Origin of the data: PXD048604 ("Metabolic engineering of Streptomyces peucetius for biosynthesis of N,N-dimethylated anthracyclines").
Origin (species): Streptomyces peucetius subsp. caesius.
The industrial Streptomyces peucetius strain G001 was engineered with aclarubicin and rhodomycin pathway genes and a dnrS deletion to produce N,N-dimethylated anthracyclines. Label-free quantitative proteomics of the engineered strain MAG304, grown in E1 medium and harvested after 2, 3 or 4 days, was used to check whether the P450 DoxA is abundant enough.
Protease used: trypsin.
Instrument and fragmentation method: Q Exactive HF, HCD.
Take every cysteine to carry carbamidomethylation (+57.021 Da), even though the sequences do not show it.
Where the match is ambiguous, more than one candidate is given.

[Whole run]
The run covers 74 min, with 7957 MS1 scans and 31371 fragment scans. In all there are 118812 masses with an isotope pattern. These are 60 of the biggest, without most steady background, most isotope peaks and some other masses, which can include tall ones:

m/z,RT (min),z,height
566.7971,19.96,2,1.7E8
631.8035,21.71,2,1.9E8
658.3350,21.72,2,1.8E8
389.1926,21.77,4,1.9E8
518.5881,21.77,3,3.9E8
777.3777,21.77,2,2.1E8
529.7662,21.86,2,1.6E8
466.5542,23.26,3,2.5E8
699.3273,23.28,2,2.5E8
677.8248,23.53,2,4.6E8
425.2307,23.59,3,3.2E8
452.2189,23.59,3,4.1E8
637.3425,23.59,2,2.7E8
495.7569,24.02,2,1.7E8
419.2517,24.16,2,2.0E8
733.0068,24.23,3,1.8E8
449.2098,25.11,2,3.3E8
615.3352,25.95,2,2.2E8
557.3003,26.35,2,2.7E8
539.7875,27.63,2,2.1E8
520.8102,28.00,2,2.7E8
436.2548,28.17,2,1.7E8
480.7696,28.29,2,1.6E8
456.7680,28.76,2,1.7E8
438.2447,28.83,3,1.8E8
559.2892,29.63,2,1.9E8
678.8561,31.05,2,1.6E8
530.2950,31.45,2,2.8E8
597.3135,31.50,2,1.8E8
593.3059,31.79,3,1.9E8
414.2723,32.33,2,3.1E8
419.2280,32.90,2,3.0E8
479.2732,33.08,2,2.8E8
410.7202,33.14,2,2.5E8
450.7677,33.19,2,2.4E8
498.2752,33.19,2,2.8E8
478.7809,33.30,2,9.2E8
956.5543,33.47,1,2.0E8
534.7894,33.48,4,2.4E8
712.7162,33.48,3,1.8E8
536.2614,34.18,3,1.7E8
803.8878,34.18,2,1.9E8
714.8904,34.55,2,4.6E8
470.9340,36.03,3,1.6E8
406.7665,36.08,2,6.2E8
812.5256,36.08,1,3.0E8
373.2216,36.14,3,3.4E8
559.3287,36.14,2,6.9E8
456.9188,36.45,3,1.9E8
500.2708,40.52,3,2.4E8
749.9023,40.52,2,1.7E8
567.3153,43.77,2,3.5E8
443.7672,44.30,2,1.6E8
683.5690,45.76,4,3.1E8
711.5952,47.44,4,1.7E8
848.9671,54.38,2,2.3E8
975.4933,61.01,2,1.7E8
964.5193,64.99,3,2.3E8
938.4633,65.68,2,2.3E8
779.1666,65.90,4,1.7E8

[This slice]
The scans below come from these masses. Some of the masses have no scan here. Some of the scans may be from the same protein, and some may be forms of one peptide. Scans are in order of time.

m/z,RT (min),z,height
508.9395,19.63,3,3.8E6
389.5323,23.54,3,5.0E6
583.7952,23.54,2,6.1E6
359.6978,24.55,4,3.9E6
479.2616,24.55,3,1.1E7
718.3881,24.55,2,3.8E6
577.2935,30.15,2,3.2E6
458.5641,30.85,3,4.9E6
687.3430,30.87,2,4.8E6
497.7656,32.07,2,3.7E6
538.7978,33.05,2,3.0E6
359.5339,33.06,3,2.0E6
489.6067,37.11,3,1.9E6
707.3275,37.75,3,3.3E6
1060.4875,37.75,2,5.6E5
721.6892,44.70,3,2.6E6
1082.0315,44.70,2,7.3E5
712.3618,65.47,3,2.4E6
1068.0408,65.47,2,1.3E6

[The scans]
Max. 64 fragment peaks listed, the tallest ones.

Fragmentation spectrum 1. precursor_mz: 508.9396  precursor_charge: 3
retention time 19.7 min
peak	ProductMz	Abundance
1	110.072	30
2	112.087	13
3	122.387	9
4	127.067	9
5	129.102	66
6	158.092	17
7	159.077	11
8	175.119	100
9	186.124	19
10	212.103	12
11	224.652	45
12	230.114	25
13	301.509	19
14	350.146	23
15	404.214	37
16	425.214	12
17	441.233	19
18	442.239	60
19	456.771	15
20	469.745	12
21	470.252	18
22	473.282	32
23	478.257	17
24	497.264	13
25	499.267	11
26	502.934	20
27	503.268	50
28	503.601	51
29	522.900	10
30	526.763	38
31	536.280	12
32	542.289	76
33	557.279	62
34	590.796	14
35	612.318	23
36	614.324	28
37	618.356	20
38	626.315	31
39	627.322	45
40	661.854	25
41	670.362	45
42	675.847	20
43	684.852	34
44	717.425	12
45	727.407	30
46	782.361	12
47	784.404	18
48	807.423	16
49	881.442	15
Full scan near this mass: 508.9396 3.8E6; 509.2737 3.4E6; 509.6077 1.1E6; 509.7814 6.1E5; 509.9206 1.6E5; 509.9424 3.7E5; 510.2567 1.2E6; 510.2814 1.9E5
Candidates: no peptide assigned

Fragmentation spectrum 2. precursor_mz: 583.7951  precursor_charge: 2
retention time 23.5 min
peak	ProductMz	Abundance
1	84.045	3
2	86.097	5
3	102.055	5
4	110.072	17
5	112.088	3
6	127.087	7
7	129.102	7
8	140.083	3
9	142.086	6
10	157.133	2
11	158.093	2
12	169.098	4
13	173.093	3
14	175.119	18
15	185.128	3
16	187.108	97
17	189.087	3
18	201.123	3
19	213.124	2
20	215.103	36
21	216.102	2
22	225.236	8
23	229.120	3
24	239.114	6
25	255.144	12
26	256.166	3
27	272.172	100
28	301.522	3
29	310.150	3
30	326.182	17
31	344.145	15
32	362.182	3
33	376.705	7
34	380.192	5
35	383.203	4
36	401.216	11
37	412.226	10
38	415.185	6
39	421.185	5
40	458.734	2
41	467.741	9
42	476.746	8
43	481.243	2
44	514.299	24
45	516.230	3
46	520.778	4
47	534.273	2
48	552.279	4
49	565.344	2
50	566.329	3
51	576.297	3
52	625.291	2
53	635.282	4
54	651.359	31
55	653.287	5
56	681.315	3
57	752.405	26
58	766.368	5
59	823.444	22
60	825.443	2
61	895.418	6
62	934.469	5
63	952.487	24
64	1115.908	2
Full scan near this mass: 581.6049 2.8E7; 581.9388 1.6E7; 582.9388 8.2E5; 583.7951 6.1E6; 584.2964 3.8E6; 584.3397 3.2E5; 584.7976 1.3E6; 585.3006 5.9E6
Candidates:
#1 DVEATHIEPR (0.99)
Source protein: Aminoacyltransferase (OGH68_18515, A0ABY6I980)
Peaks accounted for:
immonium E-18: 84.05
immonium L/I: 86.10
immonium E: 102.06
immonium H: 110.07
immonium R-17: 112.09
y1-17: 158.09
internal-AT: 173.09
y1: 175.12
a2: 187.11
internal-VE-28: 201.12
b2: 215.10
internal-VE: 229.12
internal-TH: 239.11
y2-17: 255.14
y2: 272.17
internal-ATH: 310.15
y5^2: 326.18
b3: 344.15
internal-HIE-18: 362.18
y6^2: 376.71
internal-HIE: 380.19
y3-18: 383.20
y3: 401.22
y7^2: 412.23
b4: 415.19
y8-18^2: 467.74
y8^2: 476.75
internal-THIE: 481.24
y4: 514.30
b5: 516.23
a6: 625.29
b6-18: 635.28
y5: 651.36
b6: 653.29
y6: 752.41
b7: 766.37
y7: 823.44
b8: 895.42
y8-18: 934.47
y8: 952.49

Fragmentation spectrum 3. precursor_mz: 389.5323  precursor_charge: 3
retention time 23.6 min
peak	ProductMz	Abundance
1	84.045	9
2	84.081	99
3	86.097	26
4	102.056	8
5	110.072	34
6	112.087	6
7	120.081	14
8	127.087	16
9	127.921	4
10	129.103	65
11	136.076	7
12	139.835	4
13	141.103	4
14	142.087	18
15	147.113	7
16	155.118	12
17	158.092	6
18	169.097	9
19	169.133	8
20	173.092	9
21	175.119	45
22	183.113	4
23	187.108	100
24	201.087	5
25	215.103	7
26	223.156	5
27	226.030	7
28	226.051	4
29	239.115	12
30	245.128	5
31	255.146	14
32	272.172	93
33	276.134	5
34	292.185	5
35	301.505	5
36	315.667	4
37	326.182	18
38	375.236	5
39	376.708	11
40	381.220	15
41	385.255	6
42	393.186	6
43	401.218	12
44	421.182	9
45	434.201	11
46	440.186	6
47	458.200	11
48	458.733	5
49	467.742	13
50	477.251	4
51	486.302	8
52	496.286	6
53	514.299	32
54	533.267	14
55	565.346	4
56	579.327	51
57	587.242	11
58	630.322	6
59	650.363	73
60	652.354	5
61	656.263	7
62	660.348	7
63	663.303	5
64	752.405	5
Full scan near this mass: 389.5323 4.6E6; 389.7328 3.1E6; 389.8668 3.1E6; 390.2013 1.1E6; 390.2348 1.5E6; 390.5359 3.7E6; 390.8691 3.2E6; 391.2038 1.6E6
Same neutral mass as scan 2, in a different charge state and at about the same time. Shared peaks include scan 2's b2, y1, y2, y3, y4, y5^2, y6 and y6^2.
Candidates:
#1 DVEATHIEPR (0.99)
Source protein: Aminoacyltransferase (OGH68_18515, A0ABY6I980)
Peaks accounted for:
immonium E-18: 84.05
immonium L/I: 86.10
immonium E: 102.06
immonium H: 110.07
immonium R-17: 112.09
y1-17: 158.09
internal-AT: 173.09
y1: 175.12
a2: 187.11
internal-EA: 201.09
b2: 215.10
internal-TH: 239.12
y2-17: 255.15
y2: 272.17
y5^2: 326.18
y6^2: 376.71
y3: 401.22
y8-18^2: 467.74
y4-18: 496.29
y4: 514.30
y6: 752.41

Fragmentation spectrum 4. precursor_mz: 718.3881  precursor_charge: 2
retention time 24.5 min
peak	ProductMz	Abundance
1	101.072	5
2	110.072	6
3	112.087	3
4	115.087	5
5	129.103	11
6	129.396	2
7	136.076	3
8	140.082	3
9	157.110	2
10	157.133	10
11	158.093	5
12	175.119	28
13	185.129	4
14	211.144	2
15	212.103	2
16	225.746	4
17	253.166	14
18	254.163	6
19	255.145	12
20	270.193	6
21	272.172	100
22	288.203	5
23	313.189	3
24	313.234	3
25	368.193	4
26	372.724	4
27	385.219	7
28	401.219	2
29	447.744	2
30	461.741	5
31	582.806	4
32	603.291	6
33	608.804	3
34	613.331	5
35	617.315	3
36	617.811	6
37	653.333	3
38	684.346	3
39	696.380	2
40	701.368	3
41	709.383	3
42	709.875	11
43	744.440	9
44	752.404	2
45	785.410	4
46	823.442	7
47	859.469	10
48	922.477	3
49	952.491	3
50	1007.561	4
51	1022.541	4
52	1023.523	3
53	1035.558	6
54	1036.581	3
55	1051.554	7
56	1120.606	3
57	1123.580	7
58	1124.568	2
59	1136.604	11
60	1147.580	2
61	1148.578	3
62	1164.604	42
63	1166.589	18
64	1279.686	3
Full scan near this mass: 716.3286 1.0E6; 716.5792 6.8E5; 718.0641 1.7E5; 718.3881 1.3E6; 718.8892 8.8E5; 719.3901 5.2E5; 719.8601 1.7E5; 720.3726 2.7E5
Compared with scan 2, the neutral mass is about 269.19 Da heavier. The peaks in common include that scan's y1, y2, y3, y6, y7 and y8. Shifted by that mass: scan 2's b3 to 613.33 (b5 here), b5 to 785.41 (b7 here), b6 to 922.48 (b8 here), b7 to 1035.56 (b9 here), b8 to 1164.60 (b10 here).
Candidates:
#1 LRDVEATHIEPR (0.99)
Source protein: Aminoacyltransferase (OGH68_18515, A0ABY6I980)
Peaks accounted for:
immonium H: 110.07
immonium R-17: 112.09
y1-18: 157.11
y1-17: 158.09
y1: 175.12
b2-17: 253.17
y2-18: 254.16
y2-17: 255.15
b2: 270.19
y2: 272.17
b3-17: 368.19
b3: 385.22
y3: 401.22
b8^2: 461.74
b10^2: 582.81
b5: 613.33
y11-17^2: 653.33
precursor-18^2: 709.38
precursor-17^2: 709.88
y6: 752.40
b7: 785.41
y7: 823.44
b8: 922.48
y8: 952.49
a9: 1007.56
b9: 1035.56
y9: 1051.55
a10: 1136.60
b10-17: 1147.58
y10-18: 1148.58
b10: 1164.60
y10: 1166.59

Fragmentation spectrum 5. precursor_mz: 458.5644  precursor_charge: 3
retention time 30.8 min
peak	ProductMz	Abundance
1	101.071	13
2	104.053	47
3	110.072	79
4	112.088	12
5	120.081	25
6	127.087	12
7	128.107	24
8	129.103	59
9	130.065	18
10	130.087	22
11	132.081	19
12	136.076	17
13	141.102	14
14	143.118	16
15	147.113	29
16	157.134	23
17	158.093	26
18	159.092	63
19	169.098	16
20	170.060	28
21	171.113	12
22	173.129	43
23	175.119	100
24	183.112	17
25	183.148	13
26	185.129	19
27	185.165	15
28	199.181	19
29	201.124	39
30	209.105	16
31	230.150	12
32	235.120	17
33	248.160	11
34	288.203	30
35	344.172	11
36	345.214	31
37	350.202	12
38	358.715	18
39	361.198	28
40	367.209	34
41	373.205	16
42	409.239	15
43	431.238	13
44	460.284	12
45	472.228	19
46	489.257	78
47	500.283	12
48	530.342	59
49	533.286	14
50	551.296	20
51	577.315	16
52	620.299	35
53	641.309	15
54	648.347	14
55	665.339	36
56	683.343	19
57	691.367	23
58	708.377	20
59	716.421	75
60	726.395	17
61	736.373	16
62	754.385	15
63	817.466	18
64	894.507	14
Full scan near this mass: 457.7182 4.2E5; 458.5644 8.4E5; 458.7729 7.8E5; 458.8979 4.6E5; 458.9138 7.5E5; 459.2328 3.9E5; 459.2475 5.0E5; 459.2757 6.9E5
Candidates:
#1 EVRPSNAMQWR (0.99)
Source protein: Aminoacyltransferase (OGH68_18515, A0ABY6I980)
Peaks accounted for:
immonium Q: 101.07
immonium M: 104.05
immonium R-17: 112.09
y1-17: 158.09
immonium W: 159.09
y1: 175.12
a2: 201.12
y2-17: 344.17
y2: 361.20
b3-18: 367.21
y3-17: 472.23
y3: 489.26
b5-18: 551.30
y4: 620.30
b6-18: 665.34
b6: 683.34
a7: 726.40
b7-18: 736.37
b7: 754.39

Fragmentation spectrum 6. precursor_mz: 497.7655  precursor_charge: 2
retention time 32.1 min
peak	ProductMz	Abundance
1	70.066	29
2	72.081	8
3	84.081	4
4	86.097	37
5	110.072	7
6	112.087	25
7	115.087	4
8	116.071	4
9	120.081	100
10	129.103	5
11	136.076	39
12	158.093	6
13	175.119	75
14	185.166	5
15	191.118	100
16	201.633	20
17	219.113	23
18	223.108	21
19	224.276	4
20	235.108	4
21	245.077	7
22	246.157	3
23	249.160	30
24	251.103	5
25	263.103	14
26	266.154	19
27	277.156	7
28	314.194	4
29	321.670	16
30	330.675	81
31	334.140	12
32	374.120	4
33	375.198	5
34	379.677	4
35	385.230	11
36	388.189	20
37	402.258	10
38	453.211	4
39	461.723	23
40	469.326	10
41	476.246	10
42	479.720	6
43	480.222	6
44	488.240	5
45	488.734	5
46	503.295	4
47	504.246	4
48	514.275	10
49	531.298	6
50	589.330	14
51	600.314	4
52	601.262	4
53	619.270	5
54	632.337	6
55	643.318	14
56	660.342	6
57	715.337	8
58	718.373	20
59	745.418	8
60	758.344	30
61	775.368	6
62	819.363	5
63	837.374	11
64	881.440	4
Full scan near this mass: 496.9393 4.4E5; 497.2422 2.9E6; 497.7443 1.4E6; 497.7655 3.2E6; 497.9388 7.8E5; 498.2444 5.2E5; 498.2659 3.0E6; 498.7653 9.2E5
Candidates:
#1 LYEITAER (0.99)
Source protein: Aminoacyltransferase (OGH68_18515, A0ABY6I980)
Peaks accounted for:
immonium L/I: 86.10
immonium R-17: 112.09
immonium Y: 136.08
y1-17: 158.09
y1: 175.12
a2: 249.16
b2: 277.16
y3: 375.20
b3-18: 388.19
y4: 476.25
y5: 589.33
y6: 718.37
y7: 881.44

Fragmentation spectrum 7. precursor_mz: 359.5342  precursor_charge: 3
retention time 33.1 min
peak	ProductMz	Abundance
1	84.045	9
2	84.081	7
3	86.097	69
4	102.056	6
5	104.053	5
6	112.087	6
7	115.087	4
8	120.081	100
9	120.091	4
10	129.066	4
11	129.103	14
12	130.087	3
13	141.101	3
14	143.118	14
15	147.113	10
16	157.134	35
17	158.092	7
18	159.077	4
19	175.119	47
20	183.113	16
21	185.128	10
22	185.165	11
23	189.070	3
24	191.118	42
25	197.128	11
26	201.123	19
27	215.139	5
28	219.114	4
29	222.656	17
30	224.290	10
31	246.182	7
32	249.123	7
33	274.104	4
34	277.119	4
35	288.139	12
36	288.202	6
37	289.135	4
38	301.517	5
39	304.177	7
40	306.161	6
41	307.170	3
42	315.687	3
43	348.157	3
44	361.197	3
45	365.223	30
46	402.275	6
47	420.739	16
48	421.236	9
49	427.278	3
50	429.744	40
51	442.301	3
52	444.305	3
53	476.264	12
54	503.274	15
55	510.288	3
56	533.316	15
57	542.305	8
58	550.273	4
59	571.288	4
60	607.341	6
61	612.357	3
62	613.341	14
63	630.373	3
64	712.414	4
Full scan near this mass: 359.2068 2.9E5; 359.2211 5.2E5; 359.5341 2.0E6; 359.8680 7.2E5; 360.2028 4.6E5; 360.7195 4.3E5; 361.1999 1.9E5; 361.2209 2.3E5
Candidates:
#1 AFEVADRLR (0.99)
Source protein: Aminoacyltransferase (OGH68_18515, A0ABY6I980)
Peaks accounted for:
immonium E-18: 84.05
immonium L/I: 86.10
immonium E: 102.06
immonium R-17: 112.09
immonium F: 120.08
y1-17: 158.09
y1: 175.12
a2: 191.12
b2: 219.11
y3^2: 222.66
internal-FE-28: 249.12
internal-FE: 277.12
y2: 288.20
y5-17^2: 307.17
y5^2: 315.69
b3: 348.16
y6^2: 365.22
y7-18^2: 420.74
y7-17^2: 421.24
y3-17: 427.28
y7^2: 429.74
y3: 444.31
y8^2: 503.27
y4-17: 542.31
y5-18: 612.36
y5-17: 613.34
y5: 630.37
y6-17: 712.41

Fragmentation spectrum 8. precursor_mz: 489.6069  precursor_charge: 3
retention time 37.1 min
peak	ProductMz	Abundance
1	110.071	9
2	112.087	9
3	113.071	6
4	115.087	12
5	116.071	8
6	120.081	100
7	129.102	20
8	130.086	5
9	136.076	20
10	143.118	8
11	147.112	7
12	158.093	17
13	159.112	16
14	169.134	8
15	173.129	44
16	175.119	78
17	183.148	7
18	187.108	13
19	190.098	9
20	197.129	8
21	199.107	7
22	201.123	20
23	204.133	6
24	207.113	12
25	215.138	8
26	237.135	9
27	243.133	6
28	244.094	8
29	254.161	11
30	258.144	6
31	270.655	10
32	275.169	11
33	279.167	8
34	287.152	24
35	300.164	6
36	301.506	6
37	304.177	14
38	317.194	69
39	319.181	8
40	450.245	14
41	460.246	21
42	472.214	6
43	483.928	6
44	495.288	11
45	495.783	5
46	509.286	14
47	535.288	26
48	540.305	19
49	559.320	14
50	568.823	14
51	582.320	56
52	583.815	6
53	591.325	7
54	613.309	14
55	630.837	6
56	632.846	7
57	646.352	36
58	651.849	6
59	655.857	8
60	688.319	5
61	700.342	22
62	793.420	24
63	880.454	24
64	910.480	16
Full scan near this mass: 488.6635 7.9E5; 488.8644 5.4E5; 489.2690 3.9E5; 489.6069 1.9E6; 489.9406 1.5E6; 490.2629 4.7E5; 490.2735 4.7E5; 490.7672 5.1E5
Candidates:
#1 FRPRPLSYFQR (0.99)
Source protein: Aminoacyltransferase (OGH68_18515, A0ABY6I980)
Peaks accounted for:
immonium R-17: 112.09
immonium F: 120.08
immonium Y: 136.08
y1-17: 158.09
internal-LS-28: 173.13
y1: 175.12
internal-LS: 201.12
internal-RP: 254.16
b4-17^2: 270.66
b4^2: 279.17
b2-17: 287.15
b2: 304.18
b5-17^2: 319.18
y3: 450.25
precursor-17^3: 483.93
b8^2: 509.29
b4-17: 540.31
y9^2: 582.32
y4: 613.31
y5: 700.34
y7: 910.48
Likely interfering peptide: VSFSVGVER (2+), giving b2 187.11, y5 559.32, y6 646.35, y7 793.42, y8 880.45

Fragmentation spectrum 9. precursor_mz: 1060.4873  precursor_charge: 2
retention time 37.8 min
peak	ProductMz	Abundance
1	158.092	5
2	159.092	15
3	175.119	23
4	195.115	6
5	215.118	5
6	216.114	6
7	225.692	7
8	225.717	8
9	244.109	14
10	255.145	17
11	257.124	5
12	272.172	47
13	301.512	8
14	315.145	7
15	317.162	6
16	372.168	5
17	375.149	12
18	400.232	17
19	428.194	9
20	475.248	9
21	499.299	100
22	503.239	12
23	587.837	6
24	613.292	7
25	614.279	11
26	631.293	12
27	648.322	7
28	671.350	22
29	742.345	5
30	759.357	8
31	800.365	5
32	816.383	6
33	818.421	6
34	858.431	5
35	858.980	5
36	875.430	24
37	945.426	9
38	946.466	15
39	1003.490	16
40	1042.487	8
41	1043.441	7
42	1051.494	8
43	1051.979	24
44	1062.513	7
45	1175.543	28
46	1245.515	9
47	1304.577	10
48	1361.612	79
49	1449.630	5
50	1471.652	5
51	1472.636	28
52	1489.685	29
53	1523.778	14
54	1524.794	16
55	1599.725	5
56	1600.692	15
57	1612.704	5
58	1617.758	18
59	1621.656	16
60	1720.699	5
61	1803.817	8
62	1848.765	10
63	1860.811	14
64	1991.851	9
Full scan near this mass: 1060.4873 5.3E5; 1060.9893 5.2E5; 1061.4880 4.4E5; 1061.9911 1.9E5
Candidates:
#1 KMGWQQGEDGGAGFGDVQPR (0.99)
Source protein: Aminoacyltransferase (OGH68_18515, A0ABY6I980)
Peaks accounted for:
y1-17: 158.09
immonium W: 159.09
y1: 175.12
internal-GW-28: 216.11
internal-GW: 244.11
y2-17: 255.15
internal-QQ: 257.12
y2: 272.17
internal-WQ: 315.15
b3: 317.16
internal-GWQ: 372.17
internal-MGW: 375.15
y3: 400.23
a4: 475.25
y4: 499.30
b4: 503.24
b5-18: 613.29
b5-17: 614.28
b5: 631.29
y6: 671.35
b6-17: 742.35
b6: 759.36
y16-18^2: 800.37
b7: 816.38
y7: 818.42
y8: 875.43
b8: 945.43
y9: 946.47
y10: 1003.49
y11-18: 1042.49
b9-17: 1043.44
precursor-18^2: 1051.49
precursor-17^2: 1051.98
y12: 1175.54
b12: 1245.52
y13: 1304.58
y14: 1361.61
b14: 1449.63
y15-18: 1471.65
y15-17: 1472.64
y15: 1489.69
y16-18: 1599.73
y16-17: 1600.69
b16: 1621.66
y17: 1803.82
b18: 1848.77
y18: 1860.81
y19: 1991.85

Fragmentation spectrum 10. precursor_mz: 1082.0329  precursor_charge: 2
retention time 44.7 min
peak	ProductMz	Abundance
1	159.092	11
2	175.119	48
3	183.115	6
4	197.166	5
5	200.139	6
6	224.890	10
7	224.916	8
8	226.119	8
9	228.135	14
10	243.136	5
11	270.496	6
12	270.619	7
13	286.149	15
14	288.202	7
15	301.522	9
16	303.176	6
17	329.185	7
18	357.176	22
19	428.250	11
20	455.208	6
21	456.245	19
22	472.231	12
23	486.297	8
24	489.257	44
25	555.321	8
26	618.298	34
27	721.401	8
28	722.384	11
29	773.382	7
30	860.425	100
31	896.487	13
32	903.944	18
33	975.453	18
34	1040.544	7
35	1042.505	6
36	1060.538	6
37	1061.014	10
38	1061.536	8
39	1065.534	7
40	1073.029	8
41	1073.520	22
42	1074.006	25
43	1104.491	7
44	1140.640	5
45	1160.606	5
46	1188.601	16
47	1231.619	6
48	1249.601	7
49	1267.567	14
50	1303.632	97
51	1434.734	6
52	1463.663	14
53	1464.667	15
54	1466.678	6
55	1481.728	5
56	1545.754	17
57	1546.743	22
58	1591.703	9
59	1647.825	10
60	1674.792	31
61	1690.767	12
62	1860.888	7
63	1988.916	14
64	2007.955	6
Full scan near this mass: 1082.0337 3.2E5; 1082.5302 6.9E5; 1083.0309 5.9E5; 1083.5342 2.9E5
Candidates:
#1 AGVEVVQGRYEDLEEWQR (0.99)
Source protein: Aminoacyltransferase (OGH68_18515, A0ABY6I980)
Peaks accounted for:
immonium W: 159.09
y1: 175.12
a3: 200.14
b3: 228.14
internal-LE: 243.14
y2-17: 286.15
y2: 303.18
a4: 329.19
b4: 357.18
a5: 428.25
b5: 456.25
y3-17: 472.23
y3: 489.26
b6: 555.32
y4: 618.30
b8-18: 722.38
b14^2: 773.38
y6: 860.43
b9: 896.49
y14^2: 903.94
y7: 975.45
precursor-18^2: 1073.03
precursor-17^2: 1073.52
y8: 1104.49
a11: 1160.61
b11: 1188.60
y9: 1267.57
b12: 1303.63
y11-17: 1463.66
y11-17+i: 1464.67
b14: 1545.75
y12-17: 1591.70
b15: 1674.79
y13-17: 1690.77
b16: 1860.89
b17: 1988.92

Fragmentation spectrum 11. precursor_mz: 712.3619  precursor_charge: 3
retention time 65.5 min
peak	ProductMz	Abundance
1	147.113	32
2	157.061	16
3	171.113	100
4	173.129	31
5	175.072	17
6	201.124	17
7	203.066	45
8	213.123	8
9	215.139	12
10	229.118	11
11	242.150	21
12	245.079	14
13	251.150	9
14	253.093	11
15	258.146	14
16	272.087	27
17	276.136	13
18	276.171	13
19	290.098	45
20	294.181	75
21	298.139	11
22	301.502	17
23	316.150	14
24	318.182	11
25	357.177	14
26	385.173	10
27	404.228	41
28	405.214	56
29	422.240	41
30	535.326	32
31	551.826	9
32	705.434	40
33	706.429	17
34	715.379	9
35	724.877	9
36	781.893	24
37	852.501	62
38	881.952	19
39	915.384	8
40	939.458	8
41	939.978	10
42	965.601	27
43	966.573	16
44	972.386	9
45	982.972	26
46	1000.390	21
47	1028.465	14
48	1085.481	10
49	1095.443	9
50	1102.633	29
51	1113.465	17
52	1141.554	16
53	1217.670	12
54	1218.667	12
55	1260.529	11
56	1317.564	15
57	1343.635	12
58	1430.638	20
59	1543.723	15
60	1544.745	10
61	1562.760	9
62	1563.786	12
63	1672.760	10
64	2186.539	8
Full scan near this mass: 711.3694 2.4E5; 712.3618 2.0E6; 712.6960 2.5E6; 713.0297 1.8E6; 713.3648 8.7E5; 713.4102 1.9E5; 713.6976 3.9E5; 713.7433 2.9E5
Candidates:
#1 GISDSLDETDHLFGLIQFK (0.99)
Source protein: Aminoacyltransferase (OGH68_18515, A0ABY6I980)
Peaks accounted for:
y1: 147.11
b2: 171.11
internal-IS-28: 173.13
internal-SD-28: 175.07
internal-IS: 201.12
internal-SD: 203.07
internal-LD: 229.12
internal-IQ: 242.15
internal-DE: 245.08
internal-HL: 251.15
internal-DH: 253.09
b3: 258.15
internal-SDS-18: 272.09
internal-QF: 276.14
y2-18: 276.17
internal-SDS: 290.10
y2: 294.18
internal-ISD-18: 298.14
internal-ISD: 316.15
internal-LFG: 318.18
y3-18: 404.23
y3-17: 405.21
y3: 422.24
y4: 535.33
y9^2: 551.83
y6: 705.43
y12-18^2: 715.38
y13^2: 781.89
y7: 852.50
y15^2: 881.95
y16^2: 939.46
y8: 965.60
y17^2: 982.97
y9: 1102.63
y10: 1217.67
y10+i: 1218.67
b13: 1430.64
y13-18: 1544.75
y13: 1562.76

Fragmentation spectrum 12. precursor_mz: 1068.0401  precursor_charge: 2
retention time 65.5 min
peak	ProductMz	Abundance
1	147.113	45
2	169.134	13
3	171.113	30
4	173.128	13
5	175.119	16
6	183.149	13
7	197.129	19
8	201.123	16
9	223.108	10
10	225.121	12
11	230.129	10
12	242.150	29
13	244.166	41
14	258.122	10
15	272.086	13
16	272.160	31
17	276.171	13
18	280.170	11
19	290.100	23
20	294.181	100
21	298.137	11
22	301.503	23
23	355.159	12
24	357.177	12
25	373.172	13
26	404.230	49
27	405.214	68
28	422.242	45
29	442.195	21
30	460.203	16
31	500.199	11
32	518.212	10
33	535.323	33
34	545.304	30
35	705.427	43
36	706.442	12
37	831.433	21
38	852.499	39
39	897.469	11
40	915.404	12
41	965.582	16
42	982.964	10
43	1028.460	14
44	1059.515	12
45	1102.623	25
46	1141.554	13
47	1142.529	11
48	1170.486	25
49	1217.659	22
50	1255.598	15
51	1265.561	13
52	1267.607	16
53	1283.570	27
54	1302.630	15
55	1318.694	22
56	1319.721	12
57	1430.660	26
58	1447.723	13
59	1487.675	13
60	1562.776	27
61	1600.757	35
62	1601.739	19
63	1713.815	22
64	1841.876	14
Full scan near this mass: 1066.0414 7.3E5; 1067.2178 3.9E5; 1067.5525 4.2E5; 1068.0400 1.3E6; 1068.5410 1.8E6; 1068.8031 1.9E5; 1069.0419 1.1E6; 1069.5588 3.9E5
The same neutral mass as scan 11, at another charge and at about the same time. Recurring here: scan 11's y4, y6, y7, y8, y9, y10, y13 and y17^2.
Candidates:
#1 GISDSLDETDHLFGLIQFK (0.99)
Source protein: Aminoacyltransferase (OGH68_18515, A0ABY6I980)
Peaks accounted for:
y1: 147.11
b2: 171.11
internal-IS-28: 173.13
internal-IS: 201.12
internal-IQ: 242.15
internal-SDS-18: 272.09
y2-18: 276.17
internal-SDS: 290.10
y2: 294.18
b4-18: 355.16
b4: 373.17
y3-18: 404.23
y3-17: 405.21
y3: 422.24
b5-18: 442.20
b5: 460.20
y4: 535.32
y6: 705.43
y7: 852.50
y8: 965.58
y17^2: 982.96
precursor-17^2: 1059.52
y9: 1102.62
b11: 1170.49
y10: 1217.66
b12-18: 1265.56
b12: 1283.57
y11: 1318.69
b13: 1430.66
b14: 1487.68
y13: 1562.78
b15: 1600.76
b16: 1713.82
b17: 1841.88

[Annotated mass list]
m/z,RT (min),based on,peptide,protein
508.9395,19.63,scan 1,unknown,-
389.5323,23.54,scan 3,DVEATHIEPR,Aminoacyltransferase (A0ABY6I980)
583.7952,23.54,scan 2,DVEATHIEPR,Aminoacyltransferase (A0ABY6I980)
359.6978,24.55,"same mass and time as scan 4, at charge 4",LRDVEATHIEPR,Aminoacyltransferase (A0ABY6I980)
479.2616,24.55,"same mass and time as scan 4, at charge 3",LRDVEATHIEPR,Aminoacyltransferase (A0ABY6I980)
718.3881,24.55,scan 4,LRDVEATHIEPR,Aminoacyltransferase (A0ABY6I980)
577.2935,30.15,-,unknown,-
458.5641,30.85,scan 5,EVRPSNAMQWR,Aminoacyltransferase (A0ABY6I980)
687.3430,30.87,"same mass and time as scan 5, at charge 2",EVRPSNAMQWR,Aminoacyltransferase (A0ABY6I980)
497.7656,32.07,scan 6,LYEITAER,Aminoacyltransferase (A0ABY6I980)
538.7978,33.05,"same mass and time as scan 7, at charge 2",AFEVADRLR,Aminoacyltransferase (A0ABY6I980)
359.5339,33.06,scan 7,AFEVADRLR,Aminoacyltransferase (A0ABY6I980)
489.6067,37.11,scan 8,FRPRPLSYFQR,Aminoacyltransferase (A0ABY6I980)
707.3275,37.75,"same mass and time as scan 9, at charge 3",KMGWQQGEDGGAGFGDVQPR,Aminoacyltransferase (A0ABY6I980)
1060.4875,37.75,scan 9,KMGWQQGEDGGAGFGDVQPR,Aminoacyltransferase (A0ABY6I980)
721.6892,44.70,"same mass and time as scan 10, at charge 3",AGVEVVQGRYEDLEEWQR,Aminoacyltransferase (A0ABY6I980)
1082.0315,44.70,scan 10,AGVEVVQGRYEDLEEWQR,Aminoacyltransferase (A0ABY6I980)
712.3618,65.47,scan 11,GISDSLDETDHLFGLIQFK,Aminoacyltransferase (A0ABY6I980)
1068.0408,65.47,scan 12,GISDSLDETDHLFGLIQFK,Aminoacyltransferase (A0ABY6I980)

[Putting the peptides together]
- Scans 2, 3, 4, 5, 6, 7, 8, 9, 10, 11 and 12: 9 peptides of Aminoacyltransferase (OGH68_18515, A0ABY6I980). These scans cover residues 133-173, 206-231, 234-244, 294-304 and 321-339 of its 372 residues.